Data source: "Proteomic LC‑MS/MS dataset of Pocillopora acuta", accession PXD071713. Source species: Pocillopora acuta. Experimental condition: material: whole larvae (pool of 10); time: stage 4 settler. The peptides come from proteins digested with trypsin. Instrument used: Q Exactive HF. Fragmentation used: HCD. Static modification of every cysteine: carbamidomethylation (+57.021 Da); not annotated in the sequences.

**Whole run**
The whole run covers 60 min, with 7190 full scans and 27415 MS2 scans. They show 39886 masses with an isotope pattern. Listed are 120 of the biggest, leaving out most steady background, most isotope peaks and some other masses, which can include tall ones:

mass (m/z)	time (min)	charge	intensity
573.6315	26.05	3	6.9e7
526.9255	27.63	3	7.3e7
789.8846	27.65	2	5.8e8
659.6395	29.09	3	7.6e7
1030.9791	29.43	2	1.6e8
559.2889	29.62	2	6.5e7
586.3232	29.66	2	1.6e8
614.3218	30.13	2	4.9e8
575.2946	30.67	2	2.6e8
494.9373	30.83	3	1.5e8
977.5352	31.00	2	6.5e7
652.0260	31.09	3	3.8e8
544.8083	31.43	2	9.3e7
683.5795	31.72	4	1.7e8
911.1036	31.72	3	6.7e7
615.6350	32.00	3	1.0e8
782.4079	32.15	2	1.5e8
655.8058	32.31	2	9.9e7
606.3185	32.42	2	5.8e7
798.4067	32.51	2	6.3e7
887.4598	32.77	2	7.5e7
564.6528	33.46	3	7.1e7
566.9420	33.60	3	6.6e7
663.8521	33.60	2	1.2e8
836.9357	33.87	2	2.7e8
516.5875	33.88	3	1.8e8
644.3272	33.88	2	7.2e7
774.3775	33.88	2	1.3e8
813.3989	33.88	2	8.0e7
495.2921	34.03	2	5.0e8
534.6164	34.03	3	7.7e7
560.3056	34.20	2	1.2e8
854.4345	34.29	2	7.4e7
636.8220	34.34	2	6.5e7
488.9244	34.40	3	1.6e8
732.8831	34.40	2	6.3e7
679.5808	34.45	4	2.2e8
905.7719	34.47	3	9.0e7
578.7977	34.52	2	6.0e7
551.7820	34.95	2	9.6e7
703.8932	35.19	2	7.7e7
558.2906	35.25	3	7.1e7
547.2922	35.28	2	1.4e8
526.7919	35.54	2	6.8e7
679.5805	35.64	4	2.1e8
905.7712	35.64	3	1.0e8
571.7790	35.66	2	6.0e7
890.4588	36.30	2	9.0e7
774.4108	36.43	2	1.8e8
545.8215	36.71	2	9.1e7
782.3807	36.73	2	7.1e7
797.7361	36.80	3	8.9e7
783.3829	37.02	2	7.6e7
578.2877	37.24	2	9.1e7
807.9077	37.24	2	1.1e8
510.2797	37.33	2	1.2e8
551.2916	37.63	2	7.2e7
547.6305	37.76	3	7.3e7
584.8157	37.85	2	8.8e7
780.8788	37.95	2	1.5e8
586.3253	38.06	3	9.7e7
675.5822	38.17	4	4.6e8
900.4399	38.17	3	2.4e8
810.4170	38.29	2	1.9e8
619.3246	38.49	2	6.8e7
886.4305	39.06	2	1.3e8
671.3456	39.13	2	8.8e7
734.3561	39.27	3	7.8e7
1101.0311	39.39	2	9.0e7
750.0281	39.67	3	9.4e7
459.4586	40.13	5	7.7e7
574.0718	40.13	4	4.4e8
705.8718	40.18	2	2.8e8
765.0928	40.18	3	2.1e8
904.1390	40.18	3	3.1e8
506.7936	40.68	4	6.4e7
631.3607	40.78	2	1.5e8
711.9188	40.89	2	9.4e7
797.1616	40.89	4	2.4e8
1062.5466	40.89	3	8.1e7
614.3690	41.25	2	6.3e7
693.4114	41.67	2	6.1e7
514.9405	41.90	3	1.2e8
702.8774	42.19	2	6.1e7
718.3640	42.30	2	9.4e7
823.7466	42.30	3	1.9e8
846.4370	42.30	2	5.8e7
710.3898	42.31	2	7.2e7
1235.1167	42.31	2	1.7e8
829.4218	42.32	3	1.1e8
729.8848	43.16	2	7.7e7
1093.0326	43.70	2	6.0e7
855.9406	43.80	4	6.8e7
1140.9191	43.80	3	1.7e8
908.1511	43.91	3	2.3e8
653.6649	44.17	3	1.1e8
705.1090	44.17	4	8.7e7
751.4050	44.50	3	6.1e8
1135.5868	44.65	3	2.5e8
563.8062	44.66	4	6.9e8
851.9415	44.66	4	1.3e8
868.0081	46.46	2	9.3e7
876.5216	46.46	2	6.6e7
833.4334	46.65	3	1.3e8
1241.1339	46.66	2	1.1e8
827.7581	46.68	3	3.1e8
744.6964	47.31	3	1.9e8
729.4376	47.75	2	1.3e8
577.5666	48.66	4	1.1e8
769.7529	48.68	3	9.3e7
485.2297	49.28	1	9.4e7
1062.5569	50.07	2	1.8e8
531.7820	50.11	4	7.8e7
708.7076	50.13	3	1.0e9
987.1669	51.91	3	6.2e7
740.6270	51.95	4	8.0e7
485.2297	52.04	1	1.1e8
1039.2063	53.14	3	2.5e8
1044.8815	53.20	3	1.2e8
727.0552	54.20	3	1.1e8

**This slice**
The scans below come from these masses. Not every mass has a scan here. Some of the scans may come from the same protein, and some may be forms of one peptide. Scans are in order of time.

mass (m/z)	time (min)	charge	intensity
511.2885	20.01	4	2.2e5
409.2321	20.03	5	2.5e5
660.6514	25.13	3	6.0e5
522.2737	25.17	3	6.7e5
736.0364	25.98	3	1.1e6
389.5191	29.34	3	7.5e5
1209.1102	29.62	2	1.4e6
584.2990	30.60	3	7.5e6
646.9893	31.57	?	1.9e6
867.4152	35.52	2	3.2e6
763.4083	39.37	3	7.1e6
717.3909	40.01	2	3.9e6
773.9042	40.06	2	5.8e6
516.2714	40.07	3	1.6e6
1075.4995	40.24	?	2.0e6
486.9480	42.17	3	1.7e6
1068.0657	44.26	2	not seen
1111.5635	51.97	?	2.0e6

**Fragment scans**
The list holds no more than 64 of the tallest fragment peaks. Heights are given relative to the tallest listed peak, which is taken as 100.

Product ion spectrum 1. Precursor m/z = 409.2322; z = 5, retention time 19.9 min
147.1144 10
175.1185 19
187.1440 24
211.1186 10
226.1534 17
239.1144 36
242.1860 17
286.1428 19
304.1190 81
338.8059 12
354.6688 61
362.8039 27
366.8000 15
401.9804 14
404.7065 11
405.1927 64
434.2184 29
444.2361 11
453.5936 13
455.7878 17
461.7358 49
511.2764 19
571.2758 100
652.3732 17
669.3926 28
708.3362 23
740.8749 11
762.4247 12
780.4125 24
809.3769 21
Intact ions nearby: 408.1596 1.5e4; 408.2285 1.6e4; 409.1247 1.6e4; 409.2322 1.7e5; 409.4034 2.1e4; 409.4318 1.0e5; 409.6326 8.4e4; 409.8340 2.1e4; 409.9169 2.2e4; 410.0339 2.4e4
Annotation:
175.1185,y1
434.2184,y3
571.2758,y4
286.1428,y4^2+
708.3362,y5
354.6688,y5^2+
809.3769,y6
405.1927,y6^2+
461.7358,y7^2+
511.2764,y8^2+
242.1860,b2
211.1186,internal-TH-CO
226.1534,internal-KP
239.1144,internal-TH
Peptide call: IKPKPIDTQVITHHMQR, probability 0.99
Protein: Actin-related protein 3 (PMEA_00034521, A0AAU9XZX5, Pocillopora meandrina)

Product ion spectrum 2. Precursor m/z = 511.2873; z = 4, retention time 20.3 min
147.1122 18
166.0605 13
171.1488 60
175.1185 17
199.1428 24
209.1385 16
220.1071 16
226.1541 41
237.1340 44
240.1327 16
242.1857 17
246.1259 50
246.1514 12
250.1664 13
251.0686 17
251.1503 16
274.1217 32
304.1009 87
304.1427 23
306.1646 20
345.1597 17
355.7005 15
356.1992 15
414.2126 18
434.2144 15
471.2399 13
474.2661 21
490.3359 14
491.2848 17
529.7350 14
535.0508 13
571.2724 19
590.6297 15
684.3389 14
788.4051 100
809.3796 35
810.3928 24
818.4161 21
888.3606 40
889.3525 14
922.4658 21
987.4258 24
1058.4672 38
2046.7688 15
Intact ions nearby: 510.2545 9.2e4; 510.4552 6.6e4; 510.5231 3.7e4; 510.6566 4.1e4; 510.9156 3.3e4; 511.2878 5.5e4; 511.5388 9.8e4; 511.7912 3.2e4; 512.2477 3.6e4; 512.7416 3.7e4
The same neutral mass as scan 1, in a different charge state and at about the same time. Recurring here: that scan's b2, y1, y3, y4 and y6.
Annotation:
175.1185,y1
434.2144,y3
571.2724,y4
809.3796,y6
922.4658,y7
788.4051,y13^2+
242.1857,b2
491.2848,b13^3+
Peptide call: IKPKPIDTQVITHHMQR, probability 0.90
Protein: Actin-related protein 3 (PMEA_00034521, A0AAU9XZX5, Pocillopora meandrina)

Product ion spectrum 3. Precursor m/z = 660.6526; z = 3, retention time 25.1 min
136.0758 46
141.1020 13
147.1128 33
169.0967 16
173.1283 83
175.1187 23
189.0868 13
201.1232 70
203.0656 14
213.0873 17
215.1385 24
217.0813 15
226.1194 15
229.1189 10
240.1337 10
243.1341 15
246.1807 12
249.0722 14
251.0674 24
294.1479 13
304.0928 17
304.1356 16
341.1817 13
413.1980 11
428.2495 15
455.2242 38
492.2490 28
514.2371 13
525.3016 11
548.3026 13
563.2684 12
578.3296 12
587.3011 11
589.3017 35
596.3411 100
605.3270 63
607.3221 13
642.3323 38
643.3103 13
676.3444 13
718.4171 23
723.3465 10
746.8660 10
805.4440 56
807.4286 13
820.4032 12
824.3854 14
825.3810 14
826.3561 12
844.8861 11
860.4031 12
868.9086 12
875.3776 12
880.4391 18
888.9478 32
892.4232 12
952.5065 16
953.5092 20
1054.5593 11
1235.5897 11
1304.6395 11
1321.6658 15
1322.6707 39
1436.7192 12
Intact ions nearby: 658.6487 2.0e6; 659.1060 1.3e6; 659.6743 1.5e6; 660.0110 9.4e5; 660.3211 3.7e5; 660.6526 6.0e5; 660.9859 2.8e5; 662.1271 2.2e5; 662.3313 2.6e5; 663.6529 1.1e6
Annotation:
147.1128,y1
246.1807,y2
563.2684,y5
676.3444,y6
892.4232,y8
1235.5897,y11
746.8660,y13^2+
868.9086,y15^2+
243.1341,b2
860.4031,y15-NH3^2+
215.1385,a2
Peptide call: IEDEEKLETSELSDDVK as its M+1 isotope, probability 0.90
Protein: Nucleosome assembly protein 1-like 1 (pdam_00012078, A0A3M6V1A6, Pocillopora damicornis)

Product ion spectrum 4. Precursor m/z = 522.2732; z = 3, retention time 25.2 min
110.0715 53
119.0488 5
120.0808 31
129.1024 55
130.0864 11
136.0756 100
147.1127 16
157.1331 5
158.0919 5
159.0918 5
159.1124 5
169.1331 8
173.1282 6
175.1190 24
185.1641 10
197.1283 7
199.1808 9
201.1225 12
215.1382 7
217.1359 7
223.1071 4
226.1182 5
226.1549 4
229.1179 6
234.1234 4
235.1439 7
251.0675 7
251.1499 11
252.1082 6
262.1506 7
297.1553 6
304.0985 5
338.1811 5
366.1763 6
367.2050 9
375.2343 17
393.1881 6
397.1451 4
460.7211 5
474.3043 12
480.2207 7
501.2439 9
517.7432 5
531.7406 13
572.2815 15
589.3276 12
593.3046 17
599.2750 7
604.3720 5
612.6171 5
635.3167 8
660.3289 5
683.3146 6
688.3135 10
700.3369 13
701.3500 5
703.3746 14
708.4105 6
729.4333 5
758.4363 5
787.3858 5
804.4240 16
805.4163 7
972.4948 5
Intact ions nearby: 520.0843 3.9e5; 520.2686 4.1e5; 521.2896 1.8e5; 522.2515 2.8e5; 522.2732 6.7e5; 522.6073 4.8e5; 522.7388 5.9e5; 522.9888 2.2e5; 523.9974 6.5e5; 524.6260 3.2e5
Annotation:
175.1190,y1
262.1506,y2
375.2343,y3
474.3043,y4
589.3276,y5
703.3746,y6
804.4240,y7
229.1179,b2
593.3046,b5
297.1553,b5^2+
158.0919,y1-NH3
787.3858,y7-NH3
660.3289,y12-NH3^2+
201.1225,a2
366.1763,internal-DIH
480.2207,internal-DIHN
110.0715,imm. H
Peptide call: IDIHNPATNDVISR, probability 0.99
Protein: methylmalonate-semialdehyde dehydrogenase (CoA acylating) (pdam_00018620, A0A3M6UJS4, Pocillopora damicornis)

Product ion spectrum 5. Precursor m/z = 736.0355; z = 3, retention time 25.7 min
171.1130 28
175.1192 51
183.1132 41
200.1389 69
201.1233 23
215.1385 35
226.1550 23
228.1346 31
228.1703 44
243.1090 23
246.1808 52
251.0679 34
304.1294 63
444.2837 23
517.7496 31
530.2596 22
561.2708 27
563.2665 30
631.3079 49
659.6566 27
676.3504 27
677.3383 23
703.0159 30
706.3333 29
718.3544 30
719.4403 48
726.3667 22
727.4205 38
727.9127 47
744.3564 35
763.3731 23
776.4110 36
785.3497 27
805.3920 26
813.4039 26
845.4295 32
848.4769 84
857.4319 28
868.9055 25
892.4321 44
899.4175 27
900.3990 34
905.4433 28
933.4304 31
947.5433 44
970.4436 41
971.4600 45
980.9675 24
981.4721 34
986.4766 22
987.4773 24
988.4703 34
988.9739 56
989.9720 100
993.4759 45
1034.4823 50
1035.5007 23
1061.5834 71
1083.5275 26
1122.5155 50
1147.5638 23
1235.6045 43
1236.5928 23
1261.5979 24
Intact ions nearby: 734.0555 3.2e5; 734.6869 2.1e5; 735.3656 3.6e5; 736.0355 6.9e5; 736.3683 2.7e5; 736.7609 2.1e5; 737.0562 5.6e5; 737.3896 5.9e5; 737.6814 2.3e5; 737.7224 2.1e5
Annotation:
246.1808,y2
563.2665,y5
676.3504,y6
805.3920,y7
892.4321,y8
993.4759,y9
1122.5155,y10
1235.6045,y11
868.9055,y15^2+
933.4304,y16^2+
989.9720,y17^2+
703.0159,y18^3+
228.1703,b2
980.9675,b17^2+
857.4319,b15-NH3^2+
981.4721,b17^2+ isotope
Peptide call: VKIEDEEKLETSELSDDVK, probability 0.99
Protein: Nucleosome assembly protein 1-like 1 (pdam_00012078, A0A3M6V1A6, Pocillopora damicornis)

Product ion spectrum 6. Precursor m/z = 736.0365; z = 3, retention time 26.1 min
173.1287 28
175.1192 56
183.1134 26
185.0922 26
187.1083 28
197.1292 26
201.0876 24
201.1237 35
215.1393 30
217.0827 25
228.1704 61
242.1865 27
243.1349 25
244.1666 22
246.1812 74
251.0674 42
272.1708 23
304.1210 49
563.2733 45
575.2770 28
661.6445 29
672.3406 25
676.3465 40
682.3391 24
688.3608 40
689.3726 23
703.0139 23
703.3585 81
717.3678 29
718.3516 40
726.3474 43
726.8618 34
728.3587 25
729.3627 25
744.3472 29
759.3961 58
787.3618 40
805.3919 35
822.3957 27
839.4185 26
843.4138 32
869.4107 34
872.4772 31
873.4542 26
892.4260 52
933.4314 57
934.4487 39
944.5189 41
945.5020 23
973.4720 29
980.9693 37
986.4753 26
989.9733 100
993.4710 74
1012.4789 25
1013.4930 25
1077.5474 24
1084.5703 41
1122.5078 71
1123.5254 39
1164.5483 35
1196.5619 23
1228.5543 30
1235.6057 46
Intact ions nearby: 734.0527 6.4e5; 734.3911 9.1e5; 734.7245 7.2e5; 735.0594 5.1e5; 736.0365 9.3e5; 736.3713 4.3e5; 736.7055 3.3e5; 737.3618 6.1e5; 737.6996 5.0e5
Same precursor as scan 5 and at about the same time. The peaks in common include that scan's y7, y8, y9, y10, y11, y16^2+, y17^2+ and y18^3+.
Annotation:
246.1812,y2
563.2733,y5
676.3465,y6
805.3919,y7
892.4260,y8
993.4710,y9
1122.5078,y10
1235.6057,y11
682.3391,y12^2+
933.4314,y16^2+
989.9733,y17^2+
703.0139,y18^3+
228.1704,b2
843.4138,b7
1084.5703,b9
980.9693,b17^2+
Peptide call: VKIEDEEKLETSELSDDVK, probability 0.99
Protein: Nucleosome assembly protein 1-like 1 (pdam_00012078, A0A3M6V1A6, Pocillopora damicornis)

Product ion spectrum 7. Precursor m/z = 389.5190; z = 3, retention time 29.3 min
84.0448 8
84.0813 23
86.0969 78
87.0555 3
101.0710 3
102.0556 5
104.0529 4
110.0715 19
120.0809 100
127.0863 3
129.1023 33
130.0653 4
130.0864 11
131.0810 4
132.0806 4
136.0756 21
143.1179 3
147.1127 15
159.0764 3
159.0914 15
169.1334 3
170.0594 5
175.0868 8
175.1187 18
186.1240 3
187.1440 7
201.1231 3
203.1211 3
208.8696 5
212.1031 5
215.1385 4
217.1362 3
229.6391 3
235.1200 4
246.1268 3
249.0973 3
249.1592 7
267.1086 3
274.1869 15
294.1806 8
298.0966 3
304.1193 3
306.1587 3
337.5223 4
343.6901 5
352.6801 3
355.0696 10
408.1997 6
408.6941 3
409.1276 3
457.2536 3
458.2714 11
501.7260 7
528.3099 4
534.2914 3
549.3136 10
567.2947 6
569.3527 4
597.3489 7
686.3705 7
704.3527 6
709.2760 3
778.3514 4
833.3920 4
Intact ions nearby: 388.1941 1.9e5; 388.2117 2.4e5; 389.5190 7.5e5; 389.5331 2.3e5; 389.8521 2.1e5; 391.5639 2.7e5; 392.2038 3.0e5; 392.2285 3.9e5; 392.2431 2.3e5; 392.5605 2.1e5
Annotation:
147.1127,y1
294.1806,y2
567.2947,y4
704.3527,y5
352.6801,y5^2+
833.3920,y6
129.1023,y1-H2O
130.0864,y1-NH3
408.1997,y6-H2O^2+
306.1587,a2
249.0973,internal-EH-H2O
267.1086,internal-EH
298.0966,internal-HC
84.0448,imm. E-H2O
84.0813,imm. K-NH3
86.0969,imm. L/I
102.0556,imm. E
110.0715,imm. H
120.0809,imm. F
159.0914,imm. W
Peptide call: FWEHCIFK, probability 0.99
Protein: Actin-related protein 3 (PMEA_00034521, A0AAU9XZX5, Pocillopora meandrina)

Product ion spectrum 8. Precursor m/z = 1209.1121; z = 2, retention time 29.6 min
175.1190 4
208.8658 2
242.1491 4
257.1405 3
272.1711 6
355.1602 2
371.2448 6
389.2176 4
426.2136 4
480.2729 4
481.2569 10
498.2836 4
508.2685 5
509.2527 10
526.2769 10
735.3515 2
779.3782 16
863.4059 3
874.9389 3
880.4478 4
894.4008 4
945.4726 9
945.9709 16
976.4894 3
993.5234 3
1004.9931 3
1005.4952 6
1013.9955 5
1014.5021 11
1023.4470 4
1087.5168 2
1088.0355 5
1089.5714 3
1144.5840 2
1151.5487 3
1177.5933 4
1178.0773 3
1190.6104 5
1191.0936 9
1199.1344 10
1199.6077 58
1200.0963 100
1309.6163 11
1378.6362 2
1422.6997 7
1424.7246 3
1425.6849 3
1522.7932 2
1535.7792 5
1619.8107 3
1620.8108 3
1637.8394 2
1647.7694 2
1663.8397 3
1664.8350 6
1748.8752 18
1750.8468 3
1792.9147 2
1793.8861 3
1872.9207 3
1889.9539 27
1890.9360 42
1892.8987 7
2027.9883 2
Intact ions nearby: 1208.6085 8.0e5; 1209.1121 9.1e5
Annotation:
175.1190,y1
371.2448,y3
880.4478,y8
1522.7932,y14
1748.8752,y16
874.9389,y16^2+
1200.0963,precursor-H2O^2+
Peptide call: LAQEAGVPEGCVNVIHGTVDPVR, probability 0.60
Protein: methylmalonate-semialdehyde dehydrogenase (CoA acylating) (pdam_00018620, A0A3M6UJS4, Pocillopora damicornis), if the peptide is right
Probably mixed in: QLFHPEQLITGKEDAANNYAR/2 at m/z 1208.11, with b2 242.1491, b3 389.2176, b4 526.2769, y7 779.3782, y8 894.4008, y9 1023.4470, y10 1151.5487, y12 1309.6163, y13 1422.6997, y14 1535.7792, y15 1663.8397

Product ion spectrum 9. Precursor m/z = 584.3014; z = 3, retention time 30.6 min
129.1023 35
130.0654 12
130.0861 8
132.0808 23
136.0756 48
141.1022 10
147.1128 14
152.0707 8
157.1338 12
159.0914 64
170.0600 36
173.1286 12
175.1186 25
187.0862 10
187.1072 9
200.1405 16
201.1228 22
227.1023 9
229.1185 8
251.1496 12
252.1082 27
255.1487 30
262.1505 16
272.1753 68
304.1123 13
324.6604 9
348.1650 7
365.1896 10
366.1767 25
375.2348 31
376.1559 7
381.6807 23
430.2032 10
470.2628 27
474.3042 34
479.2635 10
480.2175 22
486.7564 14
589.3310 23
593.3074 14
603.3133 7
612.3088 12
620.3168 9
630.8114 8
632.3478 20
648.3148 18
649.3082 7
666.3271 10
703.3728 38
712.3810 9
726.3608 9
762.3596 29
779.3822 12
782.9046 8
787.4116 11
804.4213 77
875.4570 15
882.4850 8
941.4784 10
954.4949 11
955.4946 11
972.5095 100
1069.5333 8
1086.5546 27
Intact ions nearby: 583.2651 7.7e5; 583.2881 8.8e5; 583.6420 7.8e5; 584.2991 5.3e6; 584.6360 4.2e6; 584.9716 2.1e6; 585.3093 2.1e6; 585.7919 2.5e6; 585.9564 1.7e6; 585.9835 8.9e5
Relative to scan 4, this peptide measures about 186.08 Da heavier. Shared peaks include that scan's y1, y2, y3, y4, y5, y6 and y7. Shifted by that mass: that scan's b5 to 779.3822 (b6 here).
Annotation:
175.1186,y1
262.1505,y2
375.2348,y3
474.3042,y4
589.3310,y5
703.3728,y6
804.4213,y7
875.4570,y8
972.5095,y9
486.7564,y9^2+
1086.5546,y10
612.3088,y11^2+
726.3608,y13^2+
782.9046,y14^2+
779.3822,b6
954.4949,y9-H2O
1069.5333,y10-NH3
762.3596,b6-NH3
381.6807,b6-NH3^2+
430.2032,b7-NH3^2+
272.1753,a2
173.1286,internal-IS-CO
201.1228,internal-IS
229.1185,internal-ID
251.1496,internal-IH
252.1082,internal-HN
365.1896,internal-IHN
366.1767,internal-DIH
479.2635,internal-IDIH
480.2175,internal-DIHN
159.0914,imm. W
955.4946,y9-H2O isotope
Peptide call: WIDIHNPATNDVISR, probability 0.99
Protein: methylmalonate-semialdehyde dehydrogenase (CoA acylating) (pdam_00018620, A0A3M6UJS4, Pocillopora damicornis)

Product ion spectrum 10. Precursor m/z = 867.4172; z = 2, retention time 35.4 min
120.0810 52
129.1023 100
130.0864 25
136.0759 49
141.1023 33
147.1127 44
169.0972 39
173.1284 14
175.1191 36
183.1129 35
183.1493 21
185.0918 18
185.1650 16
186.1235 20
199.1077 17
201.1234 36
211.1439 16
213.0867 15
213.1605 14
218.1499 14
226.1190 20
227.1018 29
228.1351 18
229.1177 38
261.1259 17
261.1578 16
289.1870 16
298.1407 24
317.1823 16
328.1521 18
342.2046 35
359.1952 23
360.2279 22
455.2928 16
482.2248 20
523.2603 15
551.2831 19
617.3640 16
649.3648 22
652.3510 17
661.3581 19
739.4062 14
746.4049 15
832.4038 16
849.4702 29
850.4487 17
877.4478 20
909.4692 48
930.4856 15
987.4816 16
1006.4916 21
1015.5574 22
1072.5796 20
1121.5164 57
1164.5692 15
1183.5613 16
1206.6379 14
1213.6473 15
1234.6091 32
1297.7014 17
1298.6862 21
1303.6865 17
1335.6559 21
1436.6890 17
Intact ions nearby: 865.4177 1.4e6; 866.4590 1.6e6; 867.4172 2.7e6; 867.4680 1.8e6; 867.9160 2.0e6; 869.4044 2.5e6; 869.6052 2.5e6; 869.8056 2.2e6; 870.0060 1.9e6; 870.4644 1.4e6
Annotation:
147.1127,y1
218.1499,y2
289.1870,y3
360.2279,y4
617.3640,y7
746.4049,y8
877.4478,y9
1006.4916,y10
1121.5164,y11
1234.6091,y12
1335.6559,y13
1436.6890,y14
169.0972,b2
298.1407,b3
129.1023,y1-H2O
130.0864,y1-NH3
201.1234,y2-NH3
482.2248,b5-H2O
141.1023,a2
328.1521,internal-PET
Peptide call: APETTIDEMESAVAAAK, probability 0.99
Protein: methylmalonate-semialdehyde dehydrogenase (CoA acylating) (pdam_00018620, A0A3M6UJS4, Pocillopora damicornis)

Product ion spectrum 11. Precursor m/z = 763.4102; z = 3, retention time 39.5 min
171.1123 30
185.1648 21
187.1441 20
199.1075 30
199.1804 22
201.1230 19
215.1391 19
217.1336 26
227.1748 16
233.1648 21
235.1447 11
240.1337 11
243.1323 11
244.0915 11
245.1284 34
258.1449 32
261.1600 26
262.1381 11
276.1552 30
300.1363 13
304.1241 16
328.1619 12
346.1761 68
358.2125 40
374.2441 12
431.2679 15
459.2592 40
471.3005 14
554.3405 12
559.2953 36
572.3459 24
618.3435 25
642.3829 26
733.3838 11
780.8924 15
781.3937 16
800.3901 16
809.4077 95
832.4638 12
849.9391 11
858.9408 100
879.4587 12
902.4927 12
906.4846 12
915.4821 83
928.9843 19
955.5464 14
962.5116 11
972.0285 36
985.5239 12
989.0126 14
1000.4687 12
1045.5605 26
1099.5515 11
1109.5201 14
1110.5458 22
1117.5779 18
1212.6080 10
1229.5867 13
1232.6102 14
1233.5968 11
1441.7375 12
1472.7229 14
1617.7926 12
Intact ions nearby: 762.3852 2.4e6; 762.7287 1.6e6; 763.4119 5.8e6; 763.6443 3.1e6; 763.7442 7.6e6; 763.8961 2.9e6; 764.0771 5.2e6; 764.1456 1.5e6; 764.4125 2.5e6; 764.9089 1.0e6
Annotation:
276.1552,y2
618.3435,y6
1117.5779,y10
559.2953,y10^2+
1232.6102,y11
780.8924,y14^2+
1617.7926,y15
809.4077,y15^2+
858.9408,y16^2+
915.4821,y17^2+
972.0285,y18^2+
1045.5605,y19^2+
199.1075,b2
346.1761,b3
459.2592,b4
572.3459,b5
258.1449,y2-H2O
1441.7375,y13-H2O
849.9391,y16-H2O^2+
906.4846,y17-H2O^2+
328.1619,b3-H2O
171.1123,a2
431.2679,a4
187.1441,internal-TI-CO
199.1804,internal-LL-CO
215.1391,internal-TI
217.1336,internal-PF-CO
227.1748,internal-LL
233.1648,internal-FL-CO
243.1323,internal-IE
244.0915,internal-DAG
245.1284,internal-PF
261.1600,internal-FL
358.2125,internal-PFL
374.2441,internal-FLL
781.3937,y14^2+ isotope
Peptide call: TPFLLVGTQVDLRDDAGTIEK, probability 0.99
Protein: Uncharacterized protein (pdam_00020553, A0A3M6UBV6, Pocillopora damicornis)

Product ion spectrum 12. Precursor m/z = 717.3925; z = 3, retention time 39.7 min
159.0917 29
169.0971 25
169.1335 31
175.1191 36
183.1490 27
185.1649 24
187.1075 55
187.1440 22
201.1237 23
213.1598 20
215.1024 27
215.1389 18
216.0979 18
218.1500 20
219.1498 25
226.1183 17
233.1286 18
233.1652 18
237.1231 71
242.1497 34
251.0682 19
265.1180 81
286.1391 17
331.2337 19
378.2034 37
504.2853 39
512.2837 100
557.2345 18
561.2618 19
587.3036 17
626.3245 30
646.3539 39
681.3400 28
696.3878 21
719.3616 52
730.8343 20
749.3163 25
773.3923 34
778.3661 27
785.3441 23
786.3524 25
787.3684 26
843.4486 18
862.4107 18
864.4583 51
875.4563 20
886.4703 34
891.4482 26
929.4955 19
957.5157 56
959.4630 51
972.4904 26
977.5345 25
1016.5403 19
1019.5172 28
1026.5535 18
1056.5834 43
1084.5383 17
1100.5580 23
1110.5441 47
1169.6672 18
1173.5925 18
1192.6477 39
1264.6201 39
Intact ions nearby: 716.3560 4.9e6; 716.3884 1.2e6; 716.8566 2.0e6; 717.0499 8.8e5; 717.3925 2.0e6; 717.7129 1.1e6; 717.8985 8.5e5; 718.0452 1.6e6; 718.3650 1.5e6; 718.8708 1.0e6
Annotation: no ion series assigned
Peptide call: unidentified

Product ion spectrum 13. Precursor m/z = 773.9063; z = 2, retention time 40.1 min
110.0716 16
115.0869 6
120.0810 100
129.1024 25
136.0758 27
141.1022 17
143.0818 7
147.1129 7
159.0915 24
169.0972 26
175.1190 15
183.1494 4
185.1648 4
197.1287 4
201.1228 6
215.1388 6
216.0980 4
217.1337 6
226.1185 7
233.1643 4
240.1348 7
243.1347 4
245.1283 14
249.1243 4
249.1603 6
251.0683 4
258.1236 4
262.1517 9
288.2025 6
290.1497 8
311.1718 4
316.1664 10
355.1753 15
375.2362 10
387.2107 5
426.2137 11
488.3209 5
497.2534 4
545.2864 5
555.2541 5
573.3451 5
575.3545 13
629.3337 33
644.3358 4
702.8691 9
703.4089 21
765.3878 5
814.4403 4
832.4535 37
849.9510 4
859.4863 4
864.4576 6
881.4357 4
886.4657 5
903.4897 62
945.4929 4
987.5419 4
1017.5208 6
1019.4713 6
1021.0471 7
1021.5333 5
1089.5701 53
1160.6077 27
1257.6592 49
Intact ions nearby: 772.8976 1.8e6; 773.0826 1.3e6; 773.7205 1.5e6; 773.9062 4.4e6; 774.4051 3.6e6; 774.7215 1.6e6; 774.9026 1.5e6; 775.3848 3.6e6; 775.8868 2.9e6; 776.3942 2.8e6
Annotation:
175.1190,y1
262.1517,y2
375.2362,y3
488.3209,y4
575.3545,y5
703.4089,y6
832.4535,y7
903.4897,y8
1089.5701,y9
545.2864,y9^2+
1160.6077,y10
1257.6592,y11
629.3337,y11^2+
702.8691,y12^2+
143.0818,b2
290.1497,b3
814.4403,y7-H2O
886.4657,y8-NH3
115.0869,a2
765.3878,precursor-NH3^2+
141.1022,internal-PA-CO
169.0972,internal-PA
201.1228,internal-SI
216.0980,internal-QS
217.1337,internal-FP-CO
245.1283,internal-FP
258.1236,internal-AW
316.1664,internal-AFP
355.1753,internal-PAW
426.2137,internal-PAWA
555.2541,internal-PAWAE
120.0810,imm. F
159.0915,imm. W
Peptide call: AAFPAWAEQSILSR, probability 0.99
Protein: methylmalonate-semialdehyde dehydrogenase (CoA acylating) (pdam_00018620, A0A3M6UJS4, Pocillopora damicornis)

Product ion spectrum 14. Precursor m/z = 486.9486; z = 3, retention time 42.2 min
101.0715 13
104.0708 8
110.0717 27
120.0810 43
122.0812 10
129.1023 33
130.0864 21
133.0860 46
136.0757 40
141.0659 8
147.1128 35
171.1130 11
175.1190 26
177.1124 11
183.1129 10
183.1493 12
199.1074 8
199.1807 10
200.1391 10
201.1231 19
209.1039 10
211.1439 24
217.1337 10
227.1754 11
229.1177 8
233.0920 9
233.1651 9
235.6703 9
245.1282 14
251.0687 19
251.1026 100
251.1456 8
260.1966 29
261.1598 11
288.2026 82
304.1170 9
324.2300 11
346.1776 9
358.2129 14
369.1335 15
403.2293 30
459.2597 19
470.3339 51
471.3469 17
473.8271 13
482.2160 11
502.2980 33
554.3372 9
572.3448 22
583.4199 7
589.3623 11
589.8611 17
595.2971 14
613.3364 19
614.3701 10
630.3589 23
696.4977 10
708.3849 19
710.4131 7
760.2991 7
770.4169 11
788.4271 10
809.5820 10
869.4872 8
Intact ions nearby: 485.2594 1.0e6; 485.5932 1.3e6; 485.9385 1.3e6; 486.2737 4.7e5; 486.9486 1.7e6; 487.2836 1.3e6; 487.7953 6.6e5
Compared with scan 11, this peptide measures about 829.38 Da lighter. Shared peaks include that scan's b2, b3, b4 and b5. Moved by the same mass: that scan's y11 to 403.2293 (y3 here).
Annotation:
175.1190,y1
288.2026,y2
403.2293,y3
502.2980,y4
630.3589,y5
788.4271,y7
199.1074,b2
346.1776,b3
459.2597,b4
572.3448,b5
613.3364,y5-NH3
770.4169,y7-H2O
869.4872,y8-H2O
554.3372,b5-H2O
171.1130,a2
358.2129,internal-PFL
101.0715,imm. Q
120.0810,imm. F
Peptide call: TPFLLVGTQVDLR, probability 0.99
Protein: Uncharacterized protein (pdam_00020553, A0A3M6UBV6, Pocillopora damicornis)

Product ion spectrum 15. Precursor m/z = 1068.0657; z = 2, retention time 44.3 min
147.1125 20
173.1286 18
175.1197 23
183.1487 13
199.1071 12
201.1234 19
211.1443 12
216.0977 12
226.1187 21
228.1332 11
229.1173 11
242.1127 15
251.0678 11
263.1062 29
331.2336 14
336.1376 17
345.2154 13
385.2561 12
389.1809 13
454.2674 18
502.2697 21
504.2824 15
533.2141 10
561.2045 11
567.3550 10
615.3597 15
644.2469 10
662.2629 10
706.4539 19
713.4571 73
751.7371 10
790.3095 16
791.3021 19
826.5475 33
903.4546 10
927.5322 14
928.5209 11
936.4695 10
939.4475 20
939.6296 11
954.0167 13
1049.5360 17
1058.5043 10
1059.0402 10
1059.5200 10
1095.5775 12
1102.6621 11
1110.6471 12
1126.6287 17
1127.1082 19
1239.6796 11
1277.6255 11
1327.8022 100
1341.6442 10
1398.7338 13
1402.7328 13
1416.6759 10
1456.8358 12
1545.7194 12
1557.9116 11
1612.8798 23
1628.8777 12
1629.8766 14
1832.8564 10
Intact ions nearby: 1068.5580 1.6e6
Annotation:
147.1125,y1
331.2336,y3
713.4571,y7
826.5475,y8
939.6296,y9
1327.8022,y12
1456.8358,y13
1557.9116,y14
336.1376,b3
561.2045,b6-NH3
662.2629,b7-NH3
790.3095,b8-H2O
791.3021,b8-NH3
1059.0402,precursor-H2O^2+
389.1809,internal-PQY
454.2674,internal-PTAIA
502.2697,internal-PQYI
567.3550,internal-PTAIAI
Peptide call: MGFAGNTEPQYILPTAIAIK, probability 0.90
Protein: Actin-related protein 3 (PMEA_00034521, A0AAU9XZX5, Pocillopora meandrina)

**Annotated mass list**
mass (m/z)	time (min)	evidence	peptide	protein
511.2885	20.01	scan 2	IKPKPIDTQVITHHMQR	Actin-related protein 3 (A0AAU9XZX5)
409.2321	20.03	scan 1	IKPKPIDTQVITHHMQR	Actin-related protein 3 (A0AAU9XZX5)
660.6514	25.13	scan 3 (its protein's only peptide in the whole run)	IEDEEKLETSELSDDVK as its M+1 isotope	Nucleosome assembly protein 1-like 1 (A0A3M6V1A6) (rests on one peptide)
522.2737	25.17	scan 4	IDIHNPATNDVISR	methylmalonate-semialdehyde dehydrogenase (CoA acylating) (A0A3M6UJS4)
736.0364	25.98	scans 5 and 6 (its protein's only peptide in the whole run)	VKIEDEEKLETSELSDDVK	Nucleosome assembly protein 1-like 1 (A0A3M6V1A6) (rests on one peptide)
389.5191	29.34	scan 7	FWEHCIFK	Actin-related protein 3 (A0AAU9XZX5)
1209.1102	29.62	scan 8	LAQEAGVPEGCVNVIHGTVDPVR (uncertain)	methylmalonate-semialdehyde dehydrogenase (CoA acylating) (A0A3M6UJS4), if the peptide is right
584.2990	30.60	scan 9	WIDIHNPATNDVISR	methylmalonate-semialdehyde dehydrogenase (CoA acylating) (A0A3M6UJS4)
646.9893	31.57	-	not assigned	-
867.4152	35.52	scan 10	APETTIDEMESAVAAAK	methylmalonate-semialdehyde dehydrogenase (CoA acylating) (A0A3M6UJS4)
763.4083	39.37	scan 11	TPFLLVGTQVDLRDDAGTIEK	Uncharacterized protein (A0A3M6UBV6)
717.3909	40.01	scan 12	not assigned	-
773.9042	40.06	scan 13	AAFPAWAEQSILSR	methylmalonate-semialdehyde dehydrogenase (CoA acylating) (A0A3M6UJS4)
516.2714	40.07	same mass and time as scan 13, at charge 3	AAFPAWAEQSILSR	methylmalonate-semialdehyde dehydrogenase (CoA acylating) (A0A3M6UJS4)
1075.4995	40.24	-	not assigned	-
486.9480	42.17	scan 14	TPFLLVGTQVDLR	Uncharacterized protein (A0A3M6UBV6)
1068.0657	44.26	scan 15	MGFAGNTEPQYILPTAIAIK	Actin-related protein 3 (A0AAU9XZX5)
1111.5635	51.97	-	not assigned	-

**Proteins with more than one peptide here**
- Scans 1, 2, 7 and 15: 3 peptides of Actin-related protein 3 (PMEA_00034521, A0AAU9XZX5, Pocillopora meandrina). These scans cover residues 40-59, 113-120 and 379-395 of its 439 residues.
- Scans 3, 5 and 6: 2 peptides of Nucleosome assembly protein 1-like 1 (pdam_00012078, A0A3M6V1A6, Pocillopora damicornis). These scans cover residues 156-174 of its 415 residues.
- Scans 4, 9, 10 and 13: 4 peptides of methylmalonate-semialdehyde dehydrogenase (CoA acylating) (pdam_00018620, A0A3M6UJS4, Pocillopora damicornis). These scans cover residues 51-96 of its 529 residues. Scan 8 may belong here too.
- Scans 11 and 14: 2 peptides of Uncharacterized protein (pdam_00020553, A0A3M6UBV6, Pocillopora damicornis). These scans cover residues 108-128 of its 191 residues.